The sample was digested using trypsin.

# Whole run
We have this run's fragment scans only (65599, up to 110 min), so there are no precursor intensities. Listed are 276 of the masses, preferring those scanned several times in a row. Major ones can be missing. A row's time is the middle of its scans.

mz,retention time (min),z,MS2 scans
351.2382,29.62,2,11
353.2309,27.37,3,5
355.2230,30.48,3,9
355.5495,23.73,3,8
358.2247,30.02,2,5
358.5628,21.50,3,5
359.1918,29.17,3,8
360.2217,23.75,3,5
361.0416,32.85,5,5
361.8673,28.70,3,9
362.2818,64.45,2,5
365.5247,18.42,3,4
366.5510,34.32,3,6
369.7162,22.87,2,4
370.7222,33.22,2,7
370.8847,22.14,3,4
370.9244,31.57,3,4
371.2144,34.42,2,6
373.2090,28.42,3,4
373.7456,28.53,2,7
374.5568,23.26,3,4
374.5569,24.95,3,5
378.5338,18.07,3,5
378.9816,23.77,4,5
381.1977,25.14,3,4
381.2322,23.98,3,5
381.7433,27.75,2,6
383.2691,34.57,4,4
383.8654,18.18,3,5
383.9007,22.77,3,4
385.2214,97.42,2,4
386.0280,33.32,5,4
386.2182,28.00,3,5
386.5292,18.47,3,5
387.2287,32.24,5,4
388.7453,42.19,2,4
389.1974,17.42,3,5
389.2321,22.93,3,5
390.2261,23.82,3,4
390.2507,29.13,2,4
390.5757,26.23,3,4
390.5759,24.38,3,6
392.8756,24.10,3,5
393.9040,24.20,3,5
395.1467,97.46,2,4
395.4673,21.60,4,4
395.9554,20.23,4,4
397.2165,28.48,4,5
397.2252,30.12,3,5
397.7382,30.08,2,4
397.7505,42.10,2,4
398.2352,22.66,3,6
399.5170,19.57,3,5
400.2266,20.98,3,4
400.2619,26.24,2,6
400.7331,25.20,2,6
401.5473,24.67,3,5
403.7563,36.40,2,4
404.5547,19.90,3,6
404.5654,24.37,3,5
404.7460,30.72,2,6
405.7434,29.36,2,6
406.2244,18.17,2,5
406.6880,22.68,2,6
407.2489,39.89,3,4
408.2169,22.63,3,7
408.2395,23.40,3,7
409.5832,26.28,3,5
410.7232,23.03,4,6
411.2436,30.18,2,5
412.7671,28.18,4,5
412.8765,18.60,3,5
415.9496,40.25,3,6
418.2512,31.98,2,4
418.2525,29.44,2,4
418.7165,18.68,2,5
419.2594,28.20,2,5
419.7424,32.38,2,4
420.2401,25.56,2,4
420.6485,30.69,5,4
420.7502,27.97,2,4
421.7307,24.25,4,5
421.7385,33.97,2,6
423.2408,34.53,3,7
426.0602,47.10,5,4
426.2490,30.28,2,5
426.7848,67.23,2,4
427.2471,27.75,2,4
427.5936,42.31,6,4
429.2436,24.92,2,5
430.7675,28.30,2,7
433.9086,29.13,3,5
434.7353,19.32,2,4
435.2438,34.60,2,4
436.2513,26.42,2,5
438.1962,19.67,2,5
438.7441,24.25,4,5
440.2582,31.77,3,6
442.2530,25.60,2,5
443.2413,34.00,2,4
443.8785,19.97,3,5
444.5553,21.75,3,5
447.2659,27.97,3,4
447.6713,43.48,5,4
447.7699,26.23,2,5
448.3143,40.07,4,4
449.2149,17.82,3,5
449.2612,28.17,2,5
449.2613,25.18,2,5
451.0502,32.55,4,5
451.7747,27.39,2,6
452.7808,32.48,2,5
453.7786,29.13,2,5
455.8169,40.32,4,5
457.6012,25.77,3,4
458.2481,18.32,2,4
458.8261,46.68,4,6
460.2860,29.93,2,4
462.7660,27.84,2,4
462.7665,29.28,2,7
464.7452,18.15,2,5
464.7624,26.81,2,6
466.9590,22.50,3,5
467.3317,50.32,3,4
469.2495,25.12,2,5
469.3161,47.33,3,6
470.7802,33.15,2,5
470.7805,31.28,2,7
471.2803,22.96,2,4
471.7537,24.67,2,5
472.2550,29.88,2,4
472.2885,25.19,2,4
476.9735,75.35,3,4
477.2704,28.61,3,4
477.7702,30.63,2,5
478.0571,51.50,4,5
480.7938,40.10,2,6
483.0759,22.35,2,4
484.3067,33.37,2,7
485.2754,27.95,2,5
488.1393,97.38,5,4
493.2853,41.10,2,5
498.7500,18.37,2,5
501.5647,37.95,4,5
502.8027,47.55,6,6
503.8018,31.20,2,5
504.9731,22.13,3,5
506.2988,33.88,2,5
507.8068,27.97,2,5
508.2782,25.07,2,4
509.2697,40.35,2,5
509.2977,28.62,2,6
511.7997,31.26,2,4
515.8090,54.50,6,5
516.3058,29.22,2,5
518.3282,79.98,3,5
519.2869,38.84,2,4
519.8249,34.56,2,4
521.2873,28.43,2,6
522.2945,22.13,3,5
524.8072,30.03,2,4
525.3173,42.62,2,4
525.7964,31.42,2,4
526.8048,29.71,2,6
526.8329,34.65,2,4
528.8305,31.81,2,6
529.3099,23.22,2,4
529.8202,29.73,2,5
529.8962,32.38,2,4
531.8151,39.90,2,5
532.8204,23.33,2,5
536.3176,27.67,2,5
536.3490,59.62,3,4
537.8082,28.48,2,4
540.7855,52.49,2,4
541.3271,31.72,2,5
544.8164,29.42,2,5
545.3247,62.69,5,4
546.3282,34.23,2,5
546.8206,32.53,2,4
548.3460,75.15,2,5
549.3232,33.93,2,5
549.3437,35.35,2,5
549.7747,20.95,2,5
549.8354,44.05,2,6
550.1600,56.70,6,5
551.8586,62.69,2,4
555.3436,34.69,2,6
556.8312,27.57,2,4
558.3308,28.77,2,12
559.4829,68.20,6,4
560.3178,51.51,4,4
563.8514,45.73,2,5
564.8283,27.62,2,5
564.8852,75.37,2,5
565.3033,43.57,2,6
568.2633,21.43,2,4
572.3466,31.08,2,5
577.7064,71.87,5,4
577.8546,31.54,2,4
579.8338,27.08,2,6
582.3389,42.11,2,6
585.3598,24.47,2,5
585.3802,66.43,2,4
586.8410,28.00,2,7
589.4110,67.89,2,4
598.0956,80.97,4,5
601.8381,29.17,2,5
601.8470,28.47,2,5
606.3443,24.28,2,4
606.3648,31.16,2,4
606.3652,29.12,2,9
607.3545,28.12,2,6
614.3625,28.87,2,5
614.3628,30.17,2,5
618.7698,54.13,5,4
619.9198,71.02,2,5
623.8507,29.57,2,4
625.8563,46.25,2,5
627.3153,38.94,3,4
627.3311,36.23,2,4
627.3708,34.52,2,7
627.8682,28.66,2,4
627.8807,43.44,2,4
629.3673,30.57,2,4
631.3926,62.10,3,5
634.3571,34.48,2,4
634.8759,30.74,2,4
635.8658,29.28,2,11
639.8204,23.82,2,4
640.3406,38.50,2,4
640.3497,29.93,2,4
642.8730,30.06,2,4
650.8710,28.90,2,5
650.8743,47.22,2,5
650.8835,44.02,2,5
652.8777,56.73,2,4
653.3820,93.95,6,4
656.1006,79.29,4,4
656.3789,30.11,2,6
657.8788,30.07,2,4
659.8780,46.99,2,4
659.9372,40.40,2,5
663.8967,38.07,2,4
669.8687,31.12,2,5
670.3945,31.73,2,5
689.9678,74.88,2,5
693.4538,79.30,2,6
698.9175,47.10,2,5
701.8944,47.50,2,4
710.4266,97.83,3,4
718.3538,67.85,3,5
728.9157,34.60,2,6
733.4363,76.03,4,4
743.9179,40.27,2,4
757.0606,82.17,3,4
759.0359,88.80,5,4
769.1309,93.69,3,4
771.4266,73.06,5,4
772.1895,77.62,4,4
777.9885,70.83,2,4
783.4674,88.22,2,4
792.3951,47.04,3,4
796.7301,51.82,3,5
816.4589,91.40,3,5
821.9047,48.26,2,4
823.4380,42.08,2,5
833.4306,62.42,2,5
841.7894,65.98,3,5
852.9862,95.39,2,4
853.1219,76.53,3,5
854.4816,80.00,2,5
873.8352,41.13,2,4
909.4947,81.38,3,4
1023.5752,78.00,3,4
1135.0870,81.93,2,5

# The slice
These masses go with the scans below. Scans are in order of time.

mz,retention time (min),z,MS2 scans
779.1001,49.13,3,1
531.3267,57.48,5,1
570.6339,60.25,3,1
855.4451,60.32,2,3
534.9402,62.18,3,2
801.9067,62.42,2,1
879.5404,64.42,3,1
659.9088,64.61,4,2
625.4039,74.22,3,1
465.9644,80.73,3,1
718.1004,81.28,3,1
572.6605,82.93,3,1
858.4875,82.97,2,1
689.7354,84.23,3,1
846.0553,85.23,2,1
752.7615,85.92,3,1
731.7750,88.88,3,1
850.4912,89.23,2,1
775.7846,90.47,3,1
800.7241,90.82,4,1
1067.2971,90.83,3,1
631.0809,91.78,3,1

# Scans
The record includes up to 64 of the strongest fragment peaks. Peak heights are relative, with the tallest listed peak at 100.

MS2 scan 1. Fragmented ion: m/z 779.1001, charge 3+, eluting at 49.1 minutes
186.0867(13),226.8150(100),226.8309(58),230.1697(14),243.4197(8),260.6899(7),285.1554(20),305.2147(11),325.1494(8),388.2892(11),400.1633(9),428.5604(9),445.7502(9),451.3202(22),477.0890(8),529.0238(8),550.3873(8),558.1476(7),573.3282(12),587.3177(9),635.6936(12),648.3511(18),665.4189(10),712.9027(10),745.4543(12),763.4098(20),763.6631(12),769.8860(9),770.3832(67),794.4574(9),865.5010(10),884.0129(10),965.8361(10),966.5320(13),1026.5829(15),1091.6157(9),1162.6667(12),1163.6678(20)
Labelled peaks: y(1) +K(+304.21) = 451.3202 | y(2) +V = 550.3873 | y(3) +D = 665.4189 | y(4) +E = 794.4574 | y(5) +A = 865.5010 | y(6) +T = 966.5320 | y(8) +PV = 1162.6667 | y(11)^2+ +DGK(+304.21) = 884.0129 | b(2) +NA = 186.0867 | b(3) +V = 285.1554 | b(8)^2+ = 587.3177 | y(8)-NH3^2+ = 573.3282 | int FHD = 400.1633 | whole tag = 305.2147
Top candidate: NAVFHDGK(+304.21)PVTAEDVK(+304.21) 0.99

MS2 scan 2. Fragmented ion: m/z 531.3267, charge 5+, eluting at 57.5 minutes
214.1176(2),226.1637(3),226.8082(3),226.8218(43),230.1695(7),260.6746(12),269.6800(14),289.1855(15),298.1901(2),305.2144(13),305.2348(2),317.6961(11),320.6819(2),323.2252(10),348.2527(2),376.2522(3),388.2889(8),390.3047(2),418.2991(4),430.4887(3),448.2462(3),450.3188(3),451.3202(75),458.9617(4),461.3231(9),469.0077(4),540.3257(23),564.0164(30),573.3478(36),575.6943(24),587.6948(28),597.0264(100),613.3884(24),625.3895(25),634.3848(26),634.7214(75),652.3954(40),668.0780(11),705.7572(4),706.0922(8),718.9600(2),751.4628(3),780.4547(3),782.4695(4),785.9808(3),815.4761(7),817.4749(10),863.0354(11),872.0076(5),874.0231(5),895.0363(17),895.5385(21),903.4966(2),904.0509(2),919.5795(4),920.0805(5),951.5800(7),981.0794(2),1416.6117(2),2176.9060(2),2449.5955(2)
Labelled peaks: y(1) +K(+304.21) = 451.3202 | y(1)^2+ = 226.1637 | y(2)^2+ +S = 269.6800 | y(3)^2+ +G = 298.1901 | y(4) +G = 652.3954 | y(5) +V = 751.4628 | b(1) +(+304.21)-A = 376.2522 | b(3)^2+ +LK(+304.21) = 461.3231 | b(7)^3+ = 458.9617 | b(9)^3+ +PM(+15.99) = 540.3257 | b(10)^3+ +V = 573.3478 | b(11)^2+ +A = 895.0363 | b(11)^3+ = 597.0264 | b(12)^2+ +I = 951.5800 | b(12)^3+ = 634.7214 | b(15)^3+ +VGG = 705.7572 | y(2)-H2O^2+ = 260.6746 | y(3)-H2O^2+ = 289.1855 | y(4)-H2O = 634.3848 | y(4)-H2O^2+ = 317.6961 | a(1) = 348.2527 | int VGG = 214.1176 | whole tag = 305.2144 | b(15)^3+ isotope = 706.0922 | b(11)^2+ isotope = 895.5385
Top candidate: (+304.21)-ALK(+304.21)EPARPM(+15.99)VAIVGGSK(+304.21) 0.99

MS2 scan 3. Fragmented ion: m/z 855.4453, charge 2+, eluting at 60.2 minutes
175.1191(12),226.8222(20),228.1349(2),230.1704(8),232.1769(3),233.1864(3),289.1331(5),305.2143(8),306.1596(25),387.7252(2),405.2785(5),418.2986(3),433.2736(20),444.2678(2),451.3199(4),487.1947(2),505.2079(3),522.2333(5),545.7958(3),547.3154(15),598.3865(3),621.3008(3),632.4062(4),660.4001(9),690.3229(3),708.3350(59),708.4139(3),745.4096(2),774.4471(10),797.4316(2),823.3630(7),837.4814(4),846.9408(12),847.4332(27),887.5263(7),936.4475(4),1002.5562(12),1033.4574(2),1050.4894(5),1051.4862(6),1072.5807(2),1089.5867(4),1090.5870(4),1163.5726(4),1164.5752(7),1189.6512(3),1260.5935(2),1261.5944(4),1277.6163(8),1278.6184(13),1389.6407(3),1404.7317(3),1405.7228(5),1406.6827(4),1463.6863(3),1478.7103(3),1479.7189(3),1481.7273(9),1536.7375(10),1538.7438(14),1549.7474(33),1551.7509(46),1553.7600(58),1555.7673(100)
Labelled peaks: y(1) +R = 175.1191 | y(2) +M = 306.1596 | y(4) +SE = 522.2333 | y(5) +V = 621.3008 | y(6) +S = 708.3350 | y(7) +D = 823.3630 | y(8) +I = 936.4475 | y(9) +N = 1050.4894 | y(10) +L = 1163.5726 | y(11) +N = 1277.6163 | b(1) +(+304.21)-Q = 433.2736 | b(2) +N = 547.3154 | b(3) +L = 660.4001 | b(4) +N = 774.4471 | b(5) +I = 887.5263 | b(6) +D = 1002.5562 | b(7) +S = 1089.5867 | b(10) +VSE = 1404.7317 | y(2)-NH3 = 289.1331 | y(4)-NH3 = 505.2079 | y(6)-H2O = 690.3229 | y(9)-NH3 = 1033.4574 | y(11)-NH3 = 1260.5935 | a(1) = 405.2785 | a(3) = 632.4062 | whole tag = 305.2143 | y(9) isotope = 1051.4862 | b(7) isotope = 1090.5870
Top candidate: (+304.21)-QNLNIDSVSEMR 0.99

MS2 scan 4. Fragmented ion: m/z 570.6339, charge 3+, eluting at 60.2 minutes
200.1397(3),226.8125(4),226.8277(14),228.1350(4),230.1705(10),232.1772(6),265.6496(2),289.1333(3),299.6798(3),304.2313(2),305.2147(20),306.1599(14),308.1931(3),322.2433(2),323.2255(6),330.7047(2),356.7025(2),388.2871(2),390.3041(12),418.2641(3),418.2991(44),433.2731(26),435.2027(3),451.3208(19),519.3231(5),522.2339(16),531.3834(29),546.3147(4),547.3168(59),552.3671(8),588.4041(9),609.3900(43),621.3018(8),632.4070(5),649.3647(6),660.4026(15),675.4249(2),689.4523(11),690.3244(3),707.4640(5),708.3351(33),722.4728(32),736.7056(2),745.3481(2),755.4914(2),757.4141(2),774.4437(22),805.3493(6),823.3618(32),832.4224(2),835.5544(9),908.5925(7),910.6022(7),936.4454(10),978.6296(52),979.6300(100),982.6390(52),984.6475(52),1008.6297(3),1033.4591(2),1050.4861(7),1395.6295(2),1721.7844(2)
The same neutral mass as scan 3, in a different charge state and at about the same time. Shared peaks include that scan's b(4), y(2), y(4), y(5), y(6), y(7), y(8) and y(9).
Labelled peaks: y(2) +MR = 306.1599 | y(3) +E = 435.2027 | y(4) +S = 522.2339 | y(5) +V = 621.3018 | y(6) +S = 708.3351 | y(7) +D = 823.3618 | y(8) +I = 936.4454 | y(9) +N = 1050.4861 | b(1) +(+304.21)-Q = 433.2731 | b(2) +N = 547.3168 | b(3) +L = 660.4026 | b(4) +N = 774.4437 | y(2)-NH3 = 289.1333 | y(6)-H2O = 690.3244 | y(7)-H2O = 805.3493 | y(9)-NH3 = 1033.4591 | b(4)-NH3 = 757.4141 | a(2) = 519.3231 | a(3) = 632.4070 | whole tag = 305.2147
Top candidate: (+304.21)-QNLNIDSVSEMR 0.99

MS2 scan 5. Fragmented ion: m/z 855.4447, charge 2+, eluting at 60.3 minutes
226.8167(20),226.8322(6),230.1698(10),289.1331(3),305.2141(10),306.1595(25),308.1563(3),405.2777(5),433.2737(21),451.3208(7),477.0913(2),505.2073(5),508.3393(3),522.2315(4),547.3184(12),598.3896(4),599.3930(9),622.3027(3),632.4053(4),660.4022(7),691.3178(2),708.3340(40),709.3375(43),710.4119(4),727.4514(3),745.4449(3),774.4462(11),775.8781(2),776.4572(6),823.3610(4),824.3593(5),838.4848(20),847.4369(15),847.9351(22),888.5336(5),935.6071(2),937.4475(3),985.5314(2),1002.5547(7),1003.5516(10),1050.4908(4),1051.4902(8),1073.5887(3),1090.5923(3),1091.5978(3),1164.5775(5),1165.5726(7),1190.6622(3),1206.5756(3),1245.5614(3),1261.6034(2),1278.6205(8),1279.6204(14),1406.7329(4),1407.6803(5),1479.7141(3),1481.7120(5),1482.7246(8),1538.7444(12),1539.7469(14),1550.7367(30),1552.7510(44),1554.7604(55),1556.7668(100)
Same precursor as scan 3 and at about the same time. Recurring here: that scan's b(3), b(4), b(6), y(2), y(4), y(6), y(7) and y(9).
Labelled peaks: y(2) +MR = 306.1595 | y(4) +SE = 522.2315 | y(6) +SV = 708.3340 | y(7) +D = 823.3610 | y(9) +NI = 1050.4908 | b(1) +(+304.21)-Q = 433.2737 | b(2) +N = 547.3184 | b(3) +L = 660.4022 | b(4) +N = 774.4462 | b(6) +ID = 1002.5547 | y(2)-NH3 = 289.1331 | y(4)-NH3 = 505.2073 | b(6)-NH3 = 985.5314 | a(1) = 405.2777 | a(3) = 632.4053 | whole tag = 305.2141
Top candidate: (+304.21)-QNLNIDSVSEMR 0.99

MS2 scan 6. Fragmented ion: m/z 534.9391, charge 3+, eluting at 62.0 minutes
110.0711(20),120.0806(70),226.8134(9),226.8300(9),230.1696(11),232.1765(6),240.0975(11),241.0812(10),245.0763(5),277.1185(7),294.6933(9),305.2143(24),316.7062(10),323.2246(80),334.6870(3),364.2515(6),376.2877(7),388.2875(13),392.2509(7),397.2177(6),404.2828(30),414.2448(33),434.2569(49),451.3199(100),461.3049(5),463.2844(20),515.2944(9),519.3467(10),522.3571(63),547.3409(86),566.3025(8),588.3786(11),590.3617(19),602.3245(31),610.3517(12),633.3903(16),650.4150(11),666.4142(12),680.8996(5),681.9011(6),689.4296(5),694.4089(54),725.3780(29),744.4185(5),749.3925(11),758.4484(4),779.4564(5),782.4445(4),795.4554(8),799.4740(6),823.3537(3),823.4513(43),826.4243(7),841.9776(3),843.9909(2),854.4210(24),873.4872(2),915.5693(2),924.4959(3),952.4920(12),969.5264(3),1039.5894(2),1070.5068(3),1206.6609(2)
Labelled peaks: y(4) = 414.2448 | y(5) +T = 515.2944 | y(6) +S = 602.3245 | y(7) +F = 749.3925 | b(1) +(+304.21)-S = 392.2509 | b(2) +A = 463.2844 | b(3) +F = 610.3517 | b(4) +D = 725.3780 | b(5) +E = 854.4210 | y(4)-NH3 = 397.2177 | b(7)-H2O = 1070.5068 | a(1) = 364.2515 | a(5) = 826.4243 | imm. F = 120.0806 | whole tag = 305.2143
Top candidate: (+304.21)-SAFDEFSTPAAR 0.99

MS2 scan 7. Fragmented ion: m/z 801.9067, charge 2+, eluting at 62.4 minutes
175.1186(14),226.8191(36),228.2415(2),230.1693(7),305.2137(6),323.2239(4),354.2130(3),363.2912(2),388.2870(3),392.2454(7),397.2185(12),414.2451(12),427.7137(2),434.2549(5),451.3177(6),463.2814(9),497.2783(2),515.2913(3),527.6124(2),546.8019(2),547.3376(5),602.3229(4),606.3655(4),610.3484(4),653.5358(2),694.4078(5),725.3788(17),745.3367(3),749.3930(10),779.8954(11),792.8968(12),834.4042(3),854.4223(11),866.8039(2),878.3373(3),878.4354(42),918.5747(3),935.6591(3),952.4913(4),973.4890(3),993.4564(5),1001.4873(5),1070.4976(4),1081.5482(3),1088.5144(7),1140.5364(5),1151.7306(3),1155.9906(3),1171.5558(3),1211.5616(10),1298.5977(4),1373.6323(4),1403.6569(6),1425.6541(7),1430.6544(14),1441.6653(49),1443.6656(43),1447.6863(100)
The same neutral mass as scan 6, in a different charge state and at about the same time. The peaks in common include scan 6's b(2), b(3), b(4), b(5), y(4), y(5), y(6) and y(7).
Labelled peaks: y(1) +R = 175.1186 | y(4) +PAA = 414.2451 | y(5) +T = 515.2913 | y(6) +S = 602.3229 | y(7) +F = 749.3930 | y(8) +E = 878.4354 | y(9) +D = 993.4564 | y(10) +F = 1140.5364 | y(11) +A = 1211.5616 | b(1) +(+304.21)-S = 392.2454 | b(2) +A = 463.2814 | b(3) +F = 610.3484 | b(4) +D = 725.3788 | b(5) +E = 854.4223 | b(6) +F = 1001.4873 | b(7) +S = 1088.5144 | y(4)-NH3 = 397.2185 | y(5)-H2O = 497.2783 | b(7)-H2O = 1070.4976 | b(8)-H2O = 1171.5558 | a(6) = 973.4890 | precursor-H2O^2+ = 792.8968 | whole tag = 305.2137
Top candidate: (+304.21)-SAFDEFSTPAAR 0.99

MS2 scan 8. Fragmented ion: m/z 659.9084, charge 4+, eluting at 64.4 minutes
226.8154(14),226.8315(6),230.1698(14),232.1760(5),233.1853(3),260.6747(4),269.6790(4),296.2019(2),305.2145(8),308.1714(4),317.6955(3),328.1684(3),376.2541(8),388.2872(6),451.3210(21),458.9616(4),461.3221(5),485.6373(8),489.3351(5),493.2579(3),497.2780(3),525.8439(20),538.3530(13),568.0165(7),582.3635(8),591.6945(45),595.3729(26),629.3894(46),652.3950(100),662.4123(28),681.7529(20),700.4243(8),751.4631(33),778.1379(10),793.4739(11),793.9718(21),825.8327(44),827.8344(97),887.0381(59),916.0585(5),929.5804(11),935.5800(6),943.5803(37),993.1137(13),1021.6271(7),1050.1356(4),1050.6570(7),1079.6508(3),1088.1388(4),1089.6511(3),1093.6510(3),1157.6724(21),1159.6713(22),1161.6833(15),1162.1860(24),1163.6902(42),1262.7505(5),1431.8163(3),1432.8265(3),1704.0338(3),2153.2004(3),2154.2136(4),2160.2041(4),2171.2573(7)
Compared with scan 2, this peptide measures about 15.99 Da lighter. The peaks in common include scan 2's b(1), b(3)^2+, b(7)^3+, y(1), y(2)^2+, y(4) and y(5). Moved by the same mass, divided by the ion's charge: that scan's b(10)^3+ to 568.0165, b(11)^2+ to 887.0381, b(11)^3+ to 591.6945, b(12)^2+ to 943.5803, b(12)^3+ to 629.3894.
Labelled peaks: y(1) +K(+304.21) = 451.3210 | y(2) +S = 538.3530 | y(2)^2+ = 269.6790 | y(3) +G = 595.3729 | y(4) +G = 652.3950 | y(5) +V = 751.4631 | y(7) +AI = 935.5800 | y(10) +PMV = 1262.7505 | y(13)^2+ +PAR = 793.9718 | b(1) +(+304.21)-A = 376.2541 | b(2) +L = 489.3351 | b(3)^2+ +K(+304.21) = 461.3221 | b(4)^2+ +E = 525.8439 | b(7)^3+ +PAR = 458.9616 | b(10)^3+ +PMV = 568.0165 | b(11)^2+ +A = 887.0381 | b(11)^3+ = 591.6945 | b(12)^2+ +I = 943.5803 | b(12)^3+ = 629.3894 | b(13)^2+ +V = 993.1137 | b(13)^3+ = 662.4123 | b(14)^2+ +G = 1021.6271 | b(15)^2+ +G = 1050.1356 | b(15)^3+ = 700.4243 | b(16)^2+ +S = 1093.6510 | y(2)-H2O^2+ = 260.6747 | y(4)-H2O^2+ = 317.6955 | b(9)-NH3^2+ = 793.4739 | int PMV = 328.1684 | whole tag = 305.2145
Top candidate: (+304.21)-ALK(+304.21)EPARPMVAIVGGSK(+304.21) 0.99

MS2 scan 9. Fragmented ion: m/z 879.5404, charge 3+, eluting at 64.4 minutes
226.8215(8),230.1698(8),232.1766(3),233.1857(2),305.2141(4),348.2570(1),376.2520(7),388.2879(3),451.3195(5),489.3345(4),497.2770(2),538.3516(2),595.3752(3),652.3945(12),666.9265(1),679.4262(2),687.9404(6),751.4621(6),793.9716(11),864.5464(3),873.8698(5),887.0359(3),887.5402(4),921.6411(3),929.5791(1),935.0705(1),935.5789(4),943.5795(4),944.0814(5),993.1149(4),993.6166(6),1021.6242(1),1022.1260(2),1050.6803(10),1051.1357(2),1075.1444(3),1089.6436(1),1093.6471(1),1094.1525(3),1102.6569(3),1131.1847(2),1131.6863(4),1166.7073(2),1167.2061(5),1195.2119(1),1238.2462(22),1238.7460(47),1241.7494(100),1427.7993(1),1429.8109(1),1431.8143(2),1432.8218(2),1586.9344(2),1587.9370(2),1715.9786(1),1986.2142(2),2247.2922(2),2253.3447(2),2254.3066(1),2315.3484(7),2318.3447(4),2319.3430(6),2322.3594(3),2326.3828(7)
The same neutral mass as scan 8, at another charge and at about the same time. The peaks in common include scan 8's b(16)^2+, y(1), y(2), y(3), y(4), y(5), y(7) and y(13)^2+.
Labelled peaks: y(1) +K(+304.21) = 451.3195 | y(2) +S = 538.3516 | y(3) +G = 595.3752 | y(4) +G = 652.3945 | y(5) +V = 751.4621 | y(6) +I = 864.5464 | y(7) +A = 935.5789 | y(13) = 1586.9344 | y(13)^2+ = 793.9716 | y(14) +E = 1715.9786 | y(16)^2+ +LK(+304.21) = 1131.1847 | b(1) +(+304.21)-A = 376.2520 | b(2) +L = 489.3345 | b(3) +K(+304.21) = 921.6411 | b(4) +E = 1050.6803 | b(7)^2+ +PAR = 687.9404 | b(11)^2+ = 887.0359 | b(12)^2+ +I = 943.5795 | b(13)^2+ +V = 993.1149 | b(14)^2+ +G = 1021.6242 | b(16)^2+ +GS = 1093.6471 | b(7)-NH3^2+ = 679.4262 | b(12)-NH3^2+ = 935.0705 | a(1) = 348.2570 | precursor-NH3^3+ = 873.8698 | whole tag = 305.2141 | b(11)^2+ isotope = 887.5402 | b(12)^2+ isotope = 944.0814 | b(13)^2+ isotope = 993.6166 | b(14)^2+ isotope = 1022.1260 | b(16)^2+ isotope = 1094.1525 | y(16)^2+ isotope = 1131.6863 | y(13) isotope = 1587.9370
Top candidate: (+304.21)-ALK(+304.21)EPARPMVAIVGGSK(+304.21) 0.99

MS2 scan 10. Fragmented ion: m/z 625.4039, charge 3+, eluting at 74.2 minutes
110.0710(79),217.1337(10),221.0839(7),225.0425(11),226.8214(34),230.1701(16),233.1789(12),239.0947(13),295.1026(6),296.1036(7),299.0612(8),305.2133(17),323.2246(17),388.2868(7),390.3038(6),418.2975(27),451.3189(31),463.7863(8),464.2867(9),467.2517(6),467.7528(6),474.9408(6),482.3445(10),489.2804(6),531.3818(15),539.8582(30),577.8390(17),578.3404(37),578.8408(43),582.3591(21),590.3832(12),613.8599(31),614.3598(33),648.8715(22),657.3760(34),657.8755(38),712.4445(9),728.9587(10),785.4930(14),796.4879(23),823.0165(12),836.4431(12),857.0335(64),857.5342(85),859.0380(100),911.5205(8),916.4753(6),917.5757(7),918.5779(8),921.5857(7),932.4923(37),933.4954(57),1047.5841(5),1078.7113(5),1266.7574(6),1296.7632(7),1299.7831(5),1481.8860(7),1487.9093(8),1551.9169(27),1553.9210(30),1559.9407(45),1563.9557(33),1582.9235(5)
Labelled peaks: y(1) +K(+304.21) = 451.3189 | y(2) +M = 582.3591 | y(4) +TL = 796.4879 | y(5) +D = 911.5205 | y(7)^2+ +LK(+304.21) = 728.9587 | b(1) +(+304.21)-L = 418.2975 | b(2) +L = 531.3818 | b(3)^2+ +K(+304.21) = 482.3445 | b(4) +D = 1078.7113 | b(4)^2+ = 539.8582 | b(5)^2+ +T = 590.3832 | b(7)^2+ +LM = 712.4445 | a(1) = 390.3038 | whole tag = 305.2133
Top candidate: (+304.21)-LLK(+304.21)DTLMK(+304.21) 0.99

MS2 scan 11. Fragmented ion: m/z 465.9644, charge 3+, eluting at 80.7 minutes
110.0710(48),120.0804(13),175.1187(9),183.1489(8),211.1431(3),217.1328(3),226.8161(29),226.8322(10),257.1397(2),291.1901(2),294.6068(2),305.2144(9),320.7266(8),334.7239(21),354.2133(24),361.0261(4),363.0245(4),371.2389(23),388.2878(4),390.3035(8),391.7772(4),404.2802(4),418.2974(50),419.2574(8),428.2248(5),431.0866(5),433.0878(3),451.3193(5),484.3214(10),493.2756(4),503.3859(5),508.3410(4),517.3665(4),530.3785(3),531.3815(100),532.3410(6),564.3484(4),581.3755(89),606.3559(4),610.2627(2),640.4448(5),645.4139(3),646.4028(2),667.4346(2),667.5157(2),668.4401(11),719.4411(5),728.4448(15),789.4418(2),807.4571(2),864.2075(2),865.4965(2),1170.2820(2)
Labelled peaks: y(1) +R = 175.1187 | y(3) +PV = 371.2389 | y(4) +L = 484.3214 | y(5) +P = 581.3755 | y(5)^2+ = 291.1901 | y(6) +F = 728.4448 | y(7) +H = 865.4965 | b(1) +(+304.21)-I = 418.2974 | b(2) +L = 531.3815 | b(3) +H = 668.4401 | b(3)^2+ = 334.7239 | y(3)-NH3 = 354.2133 | y(5)-NH3 = 564.3484 | a(1) = 390.3035 | a(2) = 503.3859 | a(3) = 640.4448 | int PL-CO = 183.1489 | int PL = 211.1431 | imm. H = 110.0710 | imm. F = 120.0804 | whole tag = 305.2144
Top candidate: (+304.21)-ILHFPLPVR 0.99

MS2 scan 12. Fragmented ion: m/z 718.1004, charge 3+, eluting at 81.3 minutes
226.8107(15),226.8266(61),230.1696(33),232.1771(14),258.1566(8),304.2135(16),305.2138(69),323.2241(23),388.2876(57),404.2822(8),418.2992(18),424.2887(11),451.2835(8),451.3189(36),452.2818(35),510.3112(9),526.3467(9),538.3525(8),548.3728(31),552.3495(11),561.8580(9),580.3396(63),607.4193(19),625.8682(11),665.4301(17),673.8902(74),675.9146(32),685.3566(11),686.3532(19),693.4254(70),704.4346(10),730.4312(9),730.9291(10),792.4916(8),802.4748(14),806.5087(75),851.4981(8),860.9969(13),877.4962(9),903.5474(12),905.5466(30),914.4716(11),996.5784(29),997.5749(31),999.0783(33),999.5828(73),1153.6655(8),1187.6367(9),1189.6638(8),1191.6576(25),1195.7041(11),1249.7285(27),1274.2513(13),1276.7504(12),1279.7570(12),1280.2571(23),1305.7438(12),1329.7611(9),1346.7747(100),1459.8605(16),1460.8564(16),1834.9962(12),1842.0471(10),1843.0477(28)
Labelled peaks: y(1) +K(+304.21) = 451.3189 | y(2) +R = 607.4193 | y(2)^2+ = 304.2135 | y(8) = 1249.7285 | y(9) +P = 1346.7747 | y(9)^2+ = 673.8902 | y(10) +L = 1459.8605 | y(10)^2+ = 730.4312 | b(1) +(+304.21)-F = 452.2818 | b(2) +Q = 580.3396 | b(3) +I = 693.4254 | b(4) +L = 806.5087 | y(3)-H2O = 704.4346 | y(4)-NH3 = 802.4748 | a(1) = 424.2887 | a(2) = 552.3495 | a(3) = 665.4301 | whole tag = 305.2138 | y(10)^2+ isotope = 730.9291 | y(10) isotope = 1460.8564
Top candidate: (+304.21)-FQILPPGIYPDRK(+304.21) 0.98

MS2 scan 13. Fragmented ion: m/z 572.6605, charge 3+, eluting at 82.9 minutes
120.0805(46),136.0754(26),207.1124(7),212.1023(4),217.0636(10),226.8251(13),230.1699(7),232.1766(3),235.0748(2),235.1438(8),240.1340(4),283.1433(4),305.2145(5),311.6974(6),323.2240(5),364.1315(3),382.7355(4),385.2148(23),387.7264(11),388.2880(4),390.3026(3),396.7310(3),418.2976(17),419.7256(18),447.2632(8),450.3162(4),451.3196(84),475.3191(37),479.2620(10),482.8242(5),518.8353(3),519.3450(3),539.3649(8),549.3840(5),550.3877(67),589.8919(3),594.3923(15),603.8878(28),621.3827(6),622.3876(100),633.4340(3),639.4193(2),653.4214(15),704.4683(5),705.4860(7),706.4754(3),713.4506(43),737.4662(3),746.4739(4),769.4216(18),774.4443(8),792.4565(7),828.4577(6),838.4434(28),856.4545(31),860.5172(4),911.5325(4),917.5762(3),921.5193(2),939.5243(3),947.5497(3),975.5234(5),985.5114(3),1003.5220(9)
Labelled peaks: y(1) +K(+304.21) = 451.3196 | y(2) +V = 550.3877 | y(3) +Y = 713.4506 | y(4) +F = 860.5172 | y(5) +S = 947.5497 | b(1) +(+304.21)-L = 418.2976 | b(2) +G = 475.3191 | b(3) +F = 622.3876 | b(4) +M(+15.99) = 769.4216 | b(5) +S = 856.4545 | b(6) +F = 1003.5220 | b(5)-CH4SO = 792.4565 | b(5)-H2O = 838.4434 | b(6)-CH4SO = 939.5243 | b(6)-H2O = 985.5114 | a(1) = 390.3026 | a(3) = 594.3923 | a(5) = 828.4577 | a(6) = 975.5234 | int M(+15.99)S-H2O = 217.0636 | int M(+15.99)S = 235.0748 | imm. F = 120.0805 | imm. Y = 136.0754 | whole tag = 305.2145
Top candidate: (+304.21)-LGFM(+15.99)SFYVK(+304.21) 0.99

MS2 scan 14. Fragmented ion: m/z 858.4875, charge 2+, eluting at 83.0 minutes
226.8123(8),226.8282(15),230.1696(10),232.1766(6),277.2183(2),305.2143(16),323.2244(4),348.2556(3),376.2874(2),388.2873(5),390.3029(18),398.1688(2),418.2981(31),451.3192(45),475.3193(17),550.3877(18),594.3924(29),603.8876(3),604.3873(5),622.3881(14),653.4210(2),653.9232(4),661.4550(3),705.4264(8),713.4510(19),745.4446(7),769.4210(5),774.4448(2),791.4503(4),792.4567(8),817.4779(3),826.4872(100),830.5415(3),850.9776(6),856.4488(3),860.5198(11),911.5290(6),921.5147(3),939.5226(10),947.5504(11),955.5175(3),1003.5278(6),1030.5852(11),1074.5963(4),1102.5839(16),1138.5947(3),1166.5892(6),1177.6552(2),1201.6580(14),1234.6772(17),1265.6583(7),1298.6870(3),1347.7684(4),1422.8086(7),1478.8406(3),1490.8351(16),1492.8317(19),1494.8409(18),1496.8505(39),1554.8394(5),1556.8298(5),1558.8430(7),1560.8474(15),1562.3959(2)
The same neutral mass as scan 13, at another charge and at about the same time. The peaks in common include scan 13's b(4), b(5), b(6), y(1), y(2), y(3), y(4) and y(5).
Labelled peaks: y(1) +K(+304.21) = 451.3192 | y(2) +V = 550.3877 | y(3) +Y = 713.4510 | y(4) +F = 860.5198 | y(5) +S = 947.5504 | y(8) +GFM(+15.99) = 1298.6870 | b(1) +(+304.21)-L = 418.2981 | b(2) +G = 475.3193 | b(3) +F = 622.3881 | b(4) +M(+15.99) = 769.4210 | b(5) +S = 856.4488 | b(6) +F = 1003.5278 | b(7) +Y = 1166.5892 | b(8) +V = 1265.6583 | y(6)-CH4SO = 1030.5852 | y(7)-CH4SO = 1177.6552 | y(8)-CH4SO = 1234.6772 | b(4)-CH4SO = 705.4264 | b(5)-CH4SO = 792.4567 | b(6)-CH4SO = 939.5226 | b(7)-CH4SO = 1102.5839 | b(8)-CH4SO = 1201.6580 | a(1) = 390.3029 | a(3) = 594.3924 | a(7) = 1138.5947 | precursor-CH4SO^2+ = 826.4872 | int SFY = 398.1688 | whole tag = 305.2143
Top candidate: (+304.21)-LGFM(+15.99)SFYVK(+304.21) 0.99

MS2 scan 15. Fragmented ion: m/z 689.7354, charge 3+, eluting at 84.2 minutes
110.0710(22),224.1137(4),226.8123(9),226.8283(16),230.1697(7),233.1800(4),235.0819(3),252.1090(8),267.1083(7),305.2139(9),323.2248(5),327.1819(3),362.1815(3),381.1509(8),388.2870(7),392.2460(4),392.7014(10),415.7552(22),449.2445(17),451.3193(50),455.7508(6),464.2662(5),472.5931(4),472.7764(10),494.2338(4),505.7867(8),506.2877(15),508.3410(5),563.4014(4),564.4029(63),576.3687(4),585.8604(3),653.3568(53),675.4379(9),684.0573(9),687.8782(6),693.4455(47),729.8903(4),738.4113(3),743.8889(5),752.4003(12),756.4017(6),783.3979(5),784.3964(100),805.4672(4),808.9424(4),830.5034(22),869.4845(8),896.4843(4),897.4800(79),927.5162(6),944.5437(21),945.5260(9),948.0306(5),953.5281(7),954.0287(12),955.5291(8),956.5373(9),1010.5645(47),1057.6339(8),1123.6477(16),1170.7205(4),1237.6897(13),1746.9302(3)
Labelled peaks: y(1) +K(+304.21) = 451.3193 | y(2) +L = 564.4029 | y(3) +E = 693.4455 | y(4) +H = 830.5034 | y(4)^2+ = 415.7552 | y(5) +N = 944.5437 | y(5)^2+ = 472.7764 | y(6) +I = 1057.6339 | y(7) +L = 1170.7205 | y(7)^2+ = 585.8604 | b(1) +(+304.21)-S = 392.2460 | b(2) +N = 506.2877 | b(3) +F = 653.3568 | b(4) +M = 784.3964 | b(5) +I = 897.4800 | b(6) +L = 1010.5645 | b(7) +I = 1123.6477 | b(8) +N = 1237.6897 | b(9)^2+ +H = 687.8782 | b(10)^2+ +E = 752.4003 | b(11)^2+ +L = 808.9424 | y(3)-H2O = 675.4379 | y(5)-NH3 = 927.5162 | y(5)-NH3^2+ = 464.2662 | b(10)-NH3^2+ = 743.8889 | a(4) = 756.4017 | a(5) = 869.4845 | precursor-NH3^3+ = 684.0573 | int NH-CO = 224.1137 | int NH = 252.1090 | int HE = 267.1083 | int NHE = 381.1509 | int INHE = 494.2338 | imm. H = 110.0710 | whole tag = 305.2139
Top candidate: (+304.21)-SNFMILINHELK(+304.21) 0.99

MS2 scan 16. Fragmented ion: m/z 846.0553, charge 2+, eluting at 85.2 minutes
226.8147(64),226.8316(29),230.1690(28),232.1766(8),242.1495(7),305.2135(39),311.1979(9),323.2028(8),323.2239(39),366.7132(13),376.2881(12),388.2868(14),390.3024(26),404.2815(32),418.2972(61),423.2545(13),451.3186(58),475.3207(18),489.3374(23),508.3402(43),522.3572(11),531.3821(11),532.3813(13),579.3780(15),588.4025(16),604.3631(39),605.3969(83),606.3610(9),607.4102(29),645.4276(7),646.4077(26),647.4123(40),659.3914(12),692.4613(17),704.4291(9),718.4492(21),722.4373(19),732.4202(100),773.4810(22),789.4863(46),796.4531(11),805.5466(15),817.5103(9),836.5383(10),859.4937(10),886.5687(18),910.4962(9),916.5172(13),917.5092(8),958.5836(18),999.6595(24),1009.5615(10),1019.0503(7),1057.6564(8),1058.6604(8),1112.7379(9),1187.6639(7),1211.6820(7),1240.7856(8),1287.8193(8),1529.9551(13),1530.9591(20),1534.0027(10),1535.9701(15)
Labelled peaks: y(1) +K(+304.21) = 451.3186 | y(2) +Q = 579.3780 | y(3) +L = 692.4613 | y(4) +L = 805.5466 | y(9) = 1287.8193 | b(1) +(+304.21)-V = 404.2815 | b(2) +A = 475.3207 | b(3) +L = 588.4025 | b(4) +G = 645.4276 | b(5) +Q = 773.4810 | b(6) +I = 886.5687 | b(7) +L = 999.6595 | b(8) +L = 1112.7379 | b(9) +Q = 1240.7856 | a(1) = 376.2881 | int ALG = 242.1495 | whole tag = 305.2135
Top candidate: (+304.21)-VALGQILLQK(+304.21) 0.99

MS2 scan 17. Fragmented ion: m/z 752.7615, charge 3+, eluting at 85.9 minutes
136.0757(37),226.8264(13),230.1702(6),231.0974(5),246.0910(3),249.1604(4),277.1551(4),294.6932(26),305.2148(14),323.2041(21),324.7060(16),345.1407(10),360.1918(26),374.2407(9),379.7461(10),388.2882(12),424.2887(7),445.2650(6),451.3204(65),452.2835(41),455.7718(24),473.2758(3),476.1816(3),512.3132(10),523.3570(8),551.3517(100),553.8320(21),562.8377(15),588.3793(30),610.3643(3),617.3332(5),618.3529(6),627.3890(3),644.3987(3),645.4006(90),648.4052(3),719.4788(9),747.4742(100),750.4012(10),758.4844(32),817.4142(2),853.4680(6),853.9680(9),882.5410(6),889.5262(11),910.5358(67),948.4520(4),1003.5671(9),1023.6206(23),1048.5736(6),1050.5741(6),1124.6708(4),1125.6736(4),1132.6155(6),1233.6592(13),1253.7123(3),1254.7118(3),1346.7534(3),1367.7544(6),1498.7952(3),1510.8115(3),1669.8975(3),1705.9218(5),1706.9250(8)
Labelled peaks: y(1) +K(+304.21) = 451.3204 | y(2) +H = 588.3793 | y(2)^2+ = 294.6932 | y(3) +G = 645.4006 | y(3)^2+ = 323.2041 | y(4) +I = 758.4844 | y(4)^2+ = 379.7461 | y(5) +M = 889.5262 | y(5)^2+ = 445.2650 | y(6) +N = 1003.5671 | y(7) +E = 1132.6155 | y(8) +T = 1233.6592 | y(8)^2+ = 617.3332 | y(9) +I = 1346.7534 | y(12) +PVY = 1705.9218 | y(12)^2+ = 853.4680 | b(1) +(+304.21)-F = 452.2835 | b(2) +V = 551.3517 | b(3) +P = 648.4052 | b(4) +V = 747.4742 | b(5) +Y = 910.5358 | b(6) +I = 1023.6206 | b(7) +T = 1124.6708 | b(8) +E = 1253.7123 | b(9) +N = 1367.7544 | b(10) +M = 1498.7952 | y(3)-H2O = 627.3890 | a(1) = 424.2887 | a(2) = 523.3570 | a(4) = 719.4788 | a(5) = 882.5410 | int TE = 231.0974 | int NM = 246.0910 | int YI-CO = 249.1604 | int YI = 277.1551 | int TEN = 345.1407 | int PVY = 360.1918 | int PVYI = 473.2758 | int TENM = 476.1816 | imm. Y = 136.0757 | whole tag = 305.2148 | y(12)^2+ isotope = 853.9680 | b(7) isotope = 1125.6736 | b(8) isotope = 1254.7118 | y(12) isotope = 1706.9250
Top candidate: (+304.21)-FVPVYITENMIGHK(+304.21) 0.99

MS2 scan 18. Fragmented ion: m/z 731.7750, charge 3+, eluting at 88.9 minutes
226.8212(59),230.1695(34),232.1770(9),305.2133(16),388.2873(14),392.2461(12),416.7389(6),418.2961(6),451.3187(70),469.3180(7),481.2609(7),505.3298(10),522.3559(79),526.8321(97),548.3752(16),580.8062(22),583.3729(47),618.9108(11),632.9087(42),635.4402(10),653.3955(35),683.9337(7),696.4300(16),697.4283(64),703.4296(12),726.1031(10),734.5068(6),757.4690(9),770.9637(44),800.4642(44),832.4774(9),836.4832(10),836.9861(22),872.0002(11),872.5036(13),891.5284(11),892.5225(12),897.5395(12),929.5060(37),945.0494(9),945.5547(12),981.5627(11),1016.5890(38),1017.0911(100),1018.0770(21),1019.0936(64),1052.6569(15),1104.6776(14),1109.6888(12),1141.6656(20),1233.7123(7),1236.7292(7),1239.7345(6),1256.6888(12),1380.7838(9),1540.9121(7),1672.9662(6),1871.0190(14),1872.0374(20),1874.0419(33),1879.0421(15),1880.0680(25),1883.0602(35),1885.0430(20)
Labelled peaks: y(1) +K(+304.21) = 451.3187 | y(2) +A = 522.3559 | y(3) +M = 653.3955 | y(4) +F = 800.4642 | y(5) +E = 929.5060 | y(7) +LV = 1141.6656 | y(8) +D = 1256.6888 | b(1) +(+304.21)-S = 392.2461 | b(2) +L = 505.3298 | b(3)^2+ +K(+304.21) = 469.3180 | b(4) +D = 1052.6569 | b(4)^2+ = 526.8321 | b(5)^2+ +L = 583.3729 | b(6)^2+ +V = 632.9087 | b(7)^2+ +E = 697.4283 | b(8) +F = 1540.9121 | b(8)^2+ = 770.9637 | b(9)^2+ +M = 836.4832 | b(10)^2+ +A = 872.0002 | precursor-NH3^3+ = 726.1031 | whole tag = 305.2133 | b(10)^2+ isotope = 872.5036
Top candidate: (+304.21)-SLK(+304.21)DLVEFMAK(+304.21) 0.99

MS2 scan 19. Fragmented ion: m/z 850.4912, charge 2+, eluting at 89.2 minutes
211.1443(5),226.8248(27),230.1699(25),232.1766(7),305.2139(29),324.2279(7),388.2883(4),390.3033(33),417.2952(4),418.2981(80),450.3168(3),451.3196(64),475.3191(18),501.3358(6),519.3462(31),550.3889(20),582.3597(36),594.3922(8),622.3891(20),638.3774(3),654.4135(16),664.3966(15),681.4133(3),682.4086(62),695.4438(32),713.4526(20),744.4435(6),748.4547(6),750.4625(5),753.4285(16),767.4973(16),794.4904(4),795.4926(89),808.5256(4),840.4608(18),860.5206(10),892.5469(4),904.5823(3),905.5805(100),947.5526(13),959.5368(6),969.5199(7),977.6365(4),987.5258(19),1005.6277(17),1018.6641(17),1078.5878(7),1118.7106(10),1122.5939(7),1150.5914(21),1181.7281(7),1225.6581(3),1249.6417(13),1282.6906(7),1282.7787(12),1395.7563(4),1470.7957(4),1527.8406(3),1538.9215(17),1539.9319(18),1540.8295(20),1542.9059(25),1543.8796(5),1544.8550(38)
Compared with scan 13, the neutral mass is about 15.99 Da lighter. Shared peaks include scan 13's b(1), b(2), b(3), y(1), y(2), y(3), y(4) and y(5). Moved by the same mass: that scan's b(4) to 753.4285, b(5) to 840.4608, b(6) to 987.5258.
Labelled peaks: y(1) +K(+304.21) = 451.3196 | y(2) +V = 550.3889 | y(3) +Y = 713.4526 | y(4) +F = 860.5206 | y(5) +S = 947.5526 | y(6) +M = 1078.5878 | y(7) +F = 1225.6581 | y(8) +G = 1282.6906 | b(1) +(+304.21)-L = 418.2981 | b(2) +G = 475.3191 | b(3) +F = 622.3891 | b(4) +M = 753.4285 | b(5) +S = 840.4608 | b(6) +F = 987.5258 | b(7) +Y = 1150.5914 | b(6)-H2O = 969.5199 | a(1) = 390.3033 | a(3) = 594.3922 | a(6) = 959.5368 | a(7) = 1122.5939 | whole tag = 305.2139
Top candidate: (+304.21)-LGFMSFYVK(+304.21) 0.99
Likely co-fragmented peptide: (+304.21)-ITYLPIIMK(+304.21), charge 2, m/z 850.54; its peaks: b(2) = 519.3462 | y(2) = 582.3597 | b(3) = 682.4086 | y(3) = 695.4438 | b(4) = 795.4926 | y(4) = 808.5256 | b(5) = 892.5469 | y(5) = 905.5805 | b(6) = 1005.6277 | y(6) = 1018.6641 | b(7) = 1118.7106 | y(7) = 1181.7281 | y(8) = 1282.7787

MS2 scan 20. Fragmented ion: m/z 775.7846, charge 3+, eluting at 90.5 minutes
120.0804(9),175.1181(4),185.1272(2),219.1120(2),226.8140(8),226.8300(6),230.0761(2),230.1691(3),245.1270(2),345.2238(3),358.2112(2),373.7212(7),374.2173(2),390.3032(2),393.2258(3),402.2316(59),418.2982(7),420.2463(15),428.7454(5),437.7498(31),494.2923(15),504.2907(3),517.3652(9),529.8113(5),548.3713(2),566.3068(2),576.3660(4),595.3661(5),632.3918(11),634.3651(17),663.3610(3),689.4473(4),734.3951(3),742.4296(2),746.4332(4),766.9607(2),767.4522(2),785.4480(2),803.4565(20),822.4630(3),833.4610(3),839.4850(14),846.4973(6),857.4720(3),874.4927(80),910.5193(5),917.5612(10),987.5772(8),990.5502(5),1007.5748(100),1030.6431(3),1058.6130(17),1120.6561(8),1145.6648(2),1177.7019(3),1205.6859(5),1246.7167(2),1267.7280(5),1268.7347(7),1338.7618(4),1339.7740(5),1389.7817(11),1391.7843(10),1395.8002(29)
Labelled peaks: y(1) +R = 175.1181 | y(3) +AV = 345.2238 | y(5) +LH = 595.3661 | y(6) +F = 742.4296 | y(7) +P = 839.4850 | y(7)^2+ = 420.2463 | y(8) +A = 910.5193 | y(9) +P = 1007.5748 | y(9)^2+ = 504.2907 | y(10) +I = 1120.6561 | y(11) +F = 1267.7280 | y(11)^2+ = 634.3651 | y(12) +A = 1338.7618 | b(1) +(+304.21)-L = 418.2982 | b(2) +V = 517.3652 | b(3) +D = 632.3918 | b(4) +N = 746.4332 | b(5) +G = 803.4565 | b(6) +A = 874.4927 | b(7) +I = 987.5772 | b(8) +A = 1058.6130 | b(9) +F = 1205.6859 | y(7)-NH3 = 822.4630 | y(9)-NH3 = 990.5502 | b(5)-H2O = 785.4480 | b(6)-NH3 = 857.4720 | a(1) = 390.3032 | a(6) = 846.4973 | int AI = 185.1272 | int AF = 219.1120 | int DN = 230.0761 | int PF = 245.1270 | int FIP = 358.2112 | int PFLHA = 566.3068 | int PAPFLH = 663.3610 | imm. F = 120.0804 | y(11) isotope = 1268.7347 | y(12) isotope = 1339.7740
Top candidate: (+304.21)-LVDNGAIAFIPAPFLHAVR 0.99
Likely co-fragmented peptide: (+304.21)-TGLILDIFAQR, charge 2, m/z 775.96; its peaks: b(3) = 576.3660 | b(4) = 689.4473 | b(6) = 917.5612 | b(7) = 1030.6431 | y(10) = 1145.6648

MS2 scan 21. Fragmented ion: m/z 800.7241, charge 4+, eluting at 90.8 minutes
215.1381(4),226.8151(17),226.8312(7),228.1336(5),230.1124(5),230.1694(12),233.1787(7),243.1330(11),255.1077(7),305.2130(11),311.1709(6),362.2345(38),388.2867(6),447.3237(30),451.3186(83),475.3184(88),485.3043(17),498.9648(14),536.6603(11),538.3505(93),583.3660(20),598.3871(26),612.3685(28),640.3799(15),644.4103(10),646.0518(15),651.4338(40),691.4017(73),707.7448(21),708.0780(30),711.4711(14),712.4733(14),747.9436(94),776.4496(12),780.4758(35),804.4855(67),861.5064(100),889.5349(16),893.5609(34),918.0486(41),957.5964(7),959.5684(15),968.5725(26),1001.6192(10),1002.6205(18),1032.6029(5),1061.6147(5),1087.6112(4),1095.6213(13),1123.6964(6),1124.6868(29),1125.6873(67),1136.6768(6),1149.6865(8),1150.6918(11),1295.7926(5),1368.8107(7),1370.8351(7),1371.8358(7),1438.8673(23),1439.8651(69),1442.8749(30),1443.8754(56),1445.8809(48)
Labelled peaks: y(1) +K(+304.21) = 451.3186 | y(2) +S = 538.3505 | y(3) +L = 651.4338 | y(4) +E = 780.4758 | y(5) +I = 893.5609 | y(8) +GSV = 1136.6768 | b(3)^2+ +(+304.21)-TK(+304.21)M = 485.3043 | b(5)^2+ +PV = 583.3660 | b(7)^2+ +SE = 691.4017 | b(8)^2+ +L = 747.9436 | b(9)^2+ +L = 804.4855 | b(10)^2+ +N = 861.5064 | b(11)^2+ +L = 918.0486 | b(12)^2+ +T = 968.5725 | b(13)^2+ +Q = 1032.6029 | b(12)-H2O^2+ = 959.5684 | b(15)-H2O^2+ = 1095.6213 | int LT = 215.1381 | int LN = 228.1336 | int TQ = 230.1124 | int EL = 243.1330 | whole tag = 305.2130
Top candidate: (+304.21)-TK(+304.21)MPVSELLNLTQGSVIELSK(+304.21) 0.99

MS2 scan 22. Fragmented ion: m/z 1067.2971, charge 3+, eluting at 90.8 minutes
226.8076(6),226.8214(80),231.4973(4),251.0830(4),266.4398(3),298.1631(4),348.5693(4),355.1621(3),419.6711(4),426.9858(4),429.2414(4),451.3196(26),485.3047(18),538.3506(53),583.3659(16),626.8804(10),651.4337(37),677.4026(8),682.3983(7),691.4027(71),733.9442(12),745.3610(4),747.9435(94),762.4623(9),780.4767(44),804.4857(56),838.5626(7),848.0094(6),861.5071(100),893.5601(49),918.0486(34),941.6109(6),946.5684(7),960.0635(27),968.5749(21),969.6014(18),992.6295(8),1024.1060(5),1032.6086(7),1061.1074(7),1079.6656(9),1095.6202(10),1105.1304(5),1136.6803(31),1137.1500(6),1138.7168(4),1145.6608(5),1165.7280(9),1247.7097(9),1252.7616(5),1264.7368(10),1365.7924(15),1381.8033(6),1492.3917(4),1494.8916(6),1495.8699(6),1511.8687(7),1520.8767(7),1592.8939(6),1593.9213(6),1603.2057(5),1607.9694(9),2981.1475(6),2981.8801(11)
Same neutral mass as scan 21, at another charge and at about the same time. The peaks in common include that scan's b(12)^2+, b(13)^2+, y(1), y(2), y(3), y(4), y(5) and y(8).
Labelled peaks: y(1) +K(+304.21) = 451.3196 | y(2) +S = 538.3506 | y(3) +L = 651.4337 | y(4) +E = 780.4767 | y(5) +I = 893.5601 | y(6) +V = 992.6295 | y(7) +S = 1079.6656 | y(8) +G = 1136.6803 | y(9) +Q = 1264.7368 | y(10) +T = 1365.7924 | b(2) +(+304.21)-TK(+304.21) = 838.5626 | b(3) +M = 969.6014 | b(3)^2+ = 485.3047 | b(5) +PV = 1165.7280 | b(5)^2+ = 583.3659 | b(6) +S = 1252.7616 | b(6)^2+ = 626.8804 | b(7) +E = 1381.8033 | b(7)^2+ = 691.4027 | b(8) +L = 1494.8916 | b(8)^2+ = 747.9435 | b(9) +L = 1607.9694 | b(9)^2+ = 804.4857 | b(10)^2+ +N = 861.5071 | b(11)^2+ +L = 918.0486 | b(12)^2+ +T = 968.5749 | b(13)^2+ +Q = 1032.6086 | b(14)^2+ +G = 1061.1074 | y(4)-H2O = 762.4623 | y(9)-NH3 = 1247.7097 | b(7)-H2O^2+ = 682.3983 | b(12)-NH3^2+ = 960.0635 | b(15)-H2O^2+ = 1095.6202 | a(3) = 941.6109
Top candidate: (+304.21)-TK(+304.21)MPVSELLNLTQGSVIELSK(+304.21) 0.99

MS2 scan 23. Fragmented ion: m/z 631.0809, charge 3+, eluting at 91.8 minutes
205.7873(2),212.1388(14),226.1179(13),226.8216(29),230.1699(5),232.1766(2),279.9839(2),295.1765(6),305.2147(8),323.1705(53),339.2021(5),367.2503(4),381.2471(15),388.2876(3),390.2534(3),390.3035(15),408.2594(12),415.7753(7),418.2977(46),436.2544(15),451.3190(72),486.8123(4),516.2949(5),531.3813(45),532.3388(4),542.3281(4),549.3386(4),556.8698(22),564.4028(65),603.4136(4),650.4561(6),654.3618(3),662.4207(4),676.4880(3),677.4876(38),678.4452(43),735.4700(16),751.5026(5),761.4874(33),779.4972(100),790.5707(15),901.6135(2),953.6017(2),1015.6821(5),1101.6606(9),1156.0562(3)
Labelled peaks: y(1) +K(+304.21) = 451.3190 | y(2) +L = 564.4028 | y(3) +L = 677.4876 | y(4) +I = 790.5707 | y(6) +PQ = 1015.6821 | y(7)^2+ +P = 556.8698 | b(1) +(+304.21)-I = 418.2977 | b(2) +I = 531.3813 | b(3) +F = 678.4452 | b(4) +T = 779.4972 | b(7) +PPQ = 1101.6606 | b(4)-H2O = 761.4874 | a(1) = 390.3035 | a(3) = 650.4561 | a(4) = 751.5026 | int PQ = 226.1179 | int PPQ = 323.1705 | int PQI = 339.2021 | int PPQI = 436.2544 | int PPQIL = 549.3386 | int PPQILL = 662.4207 | whole tag = 305.2147
Top candidate: (+304.21)-IIFTPPQILLK(+304.21) 0.99

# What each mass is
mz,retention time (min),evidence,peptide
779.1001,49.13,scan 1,NAVFHDGK(+304.21)PVTAEDVK(+304.21)
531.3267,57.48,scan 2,(+304.21)-ALK(+304.21)EPARPM(+15.99)VAIVGGSK(+304.21)
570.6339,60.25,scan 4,(+304.21)-QNLNIDSVSEMR
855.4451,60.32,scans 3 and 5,(+304.21)-QNLNIDSVSEMR
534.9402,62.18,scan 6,(+304.21)-SAFDEFSTPAAR
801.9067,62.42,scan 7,(+304.21)-SAFDEFSTPAAR
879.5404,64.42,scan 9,(+304.21)-ALK(+304.21)EPARPMVAIVGGSK(+304.21)
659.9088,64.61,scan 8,(+304.21)-ALK(+304.21)EPARPMVAIVGGSK(+304.21)
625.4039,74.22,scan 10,(+304.21)-LLK(+304.21)DTLMK(+304.21)
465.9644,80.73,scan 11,(+304.21)-ILHFPLPVR
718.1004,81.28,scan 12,(+304.21)-FQILPPGIYPDRK(+304.21)
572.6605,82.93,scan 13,(+304.21)-LGFM(+15.99)SFYVK(+304.21)
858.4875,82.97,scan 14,(+304.21)-LGFM(+15.99)SFYVK(+304.21)
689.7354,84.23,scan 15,(+304.21)-SNFMILINHELK(+304.21)
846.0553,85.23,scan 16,(+304.21)-VALGQILLQK(+304.21)
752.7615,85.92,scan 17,(+304.21)-FVPVYITENMIGHK(+304.21)
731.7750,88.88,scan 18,(+304.21)-SLK(+304.21)DLVEFMAK(+304.21)
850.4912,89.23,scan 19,(+304.21)-LGFMSFYVK(+304.21)
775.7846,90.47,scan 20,(+304.21)-LVDNGAIAFIPAPFLHAVR
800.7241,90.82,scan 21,(+304.21)-TK(+304.21)MPVSELLNLTQGSVIELSK(+304.21)
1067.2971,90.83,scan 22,(+304.21)-TK(+304.21)MPVSELLNLTQGSVIELSK(+304.21)
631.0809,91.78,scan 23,(+304.21)-IIFTPPQILLK(+304.21)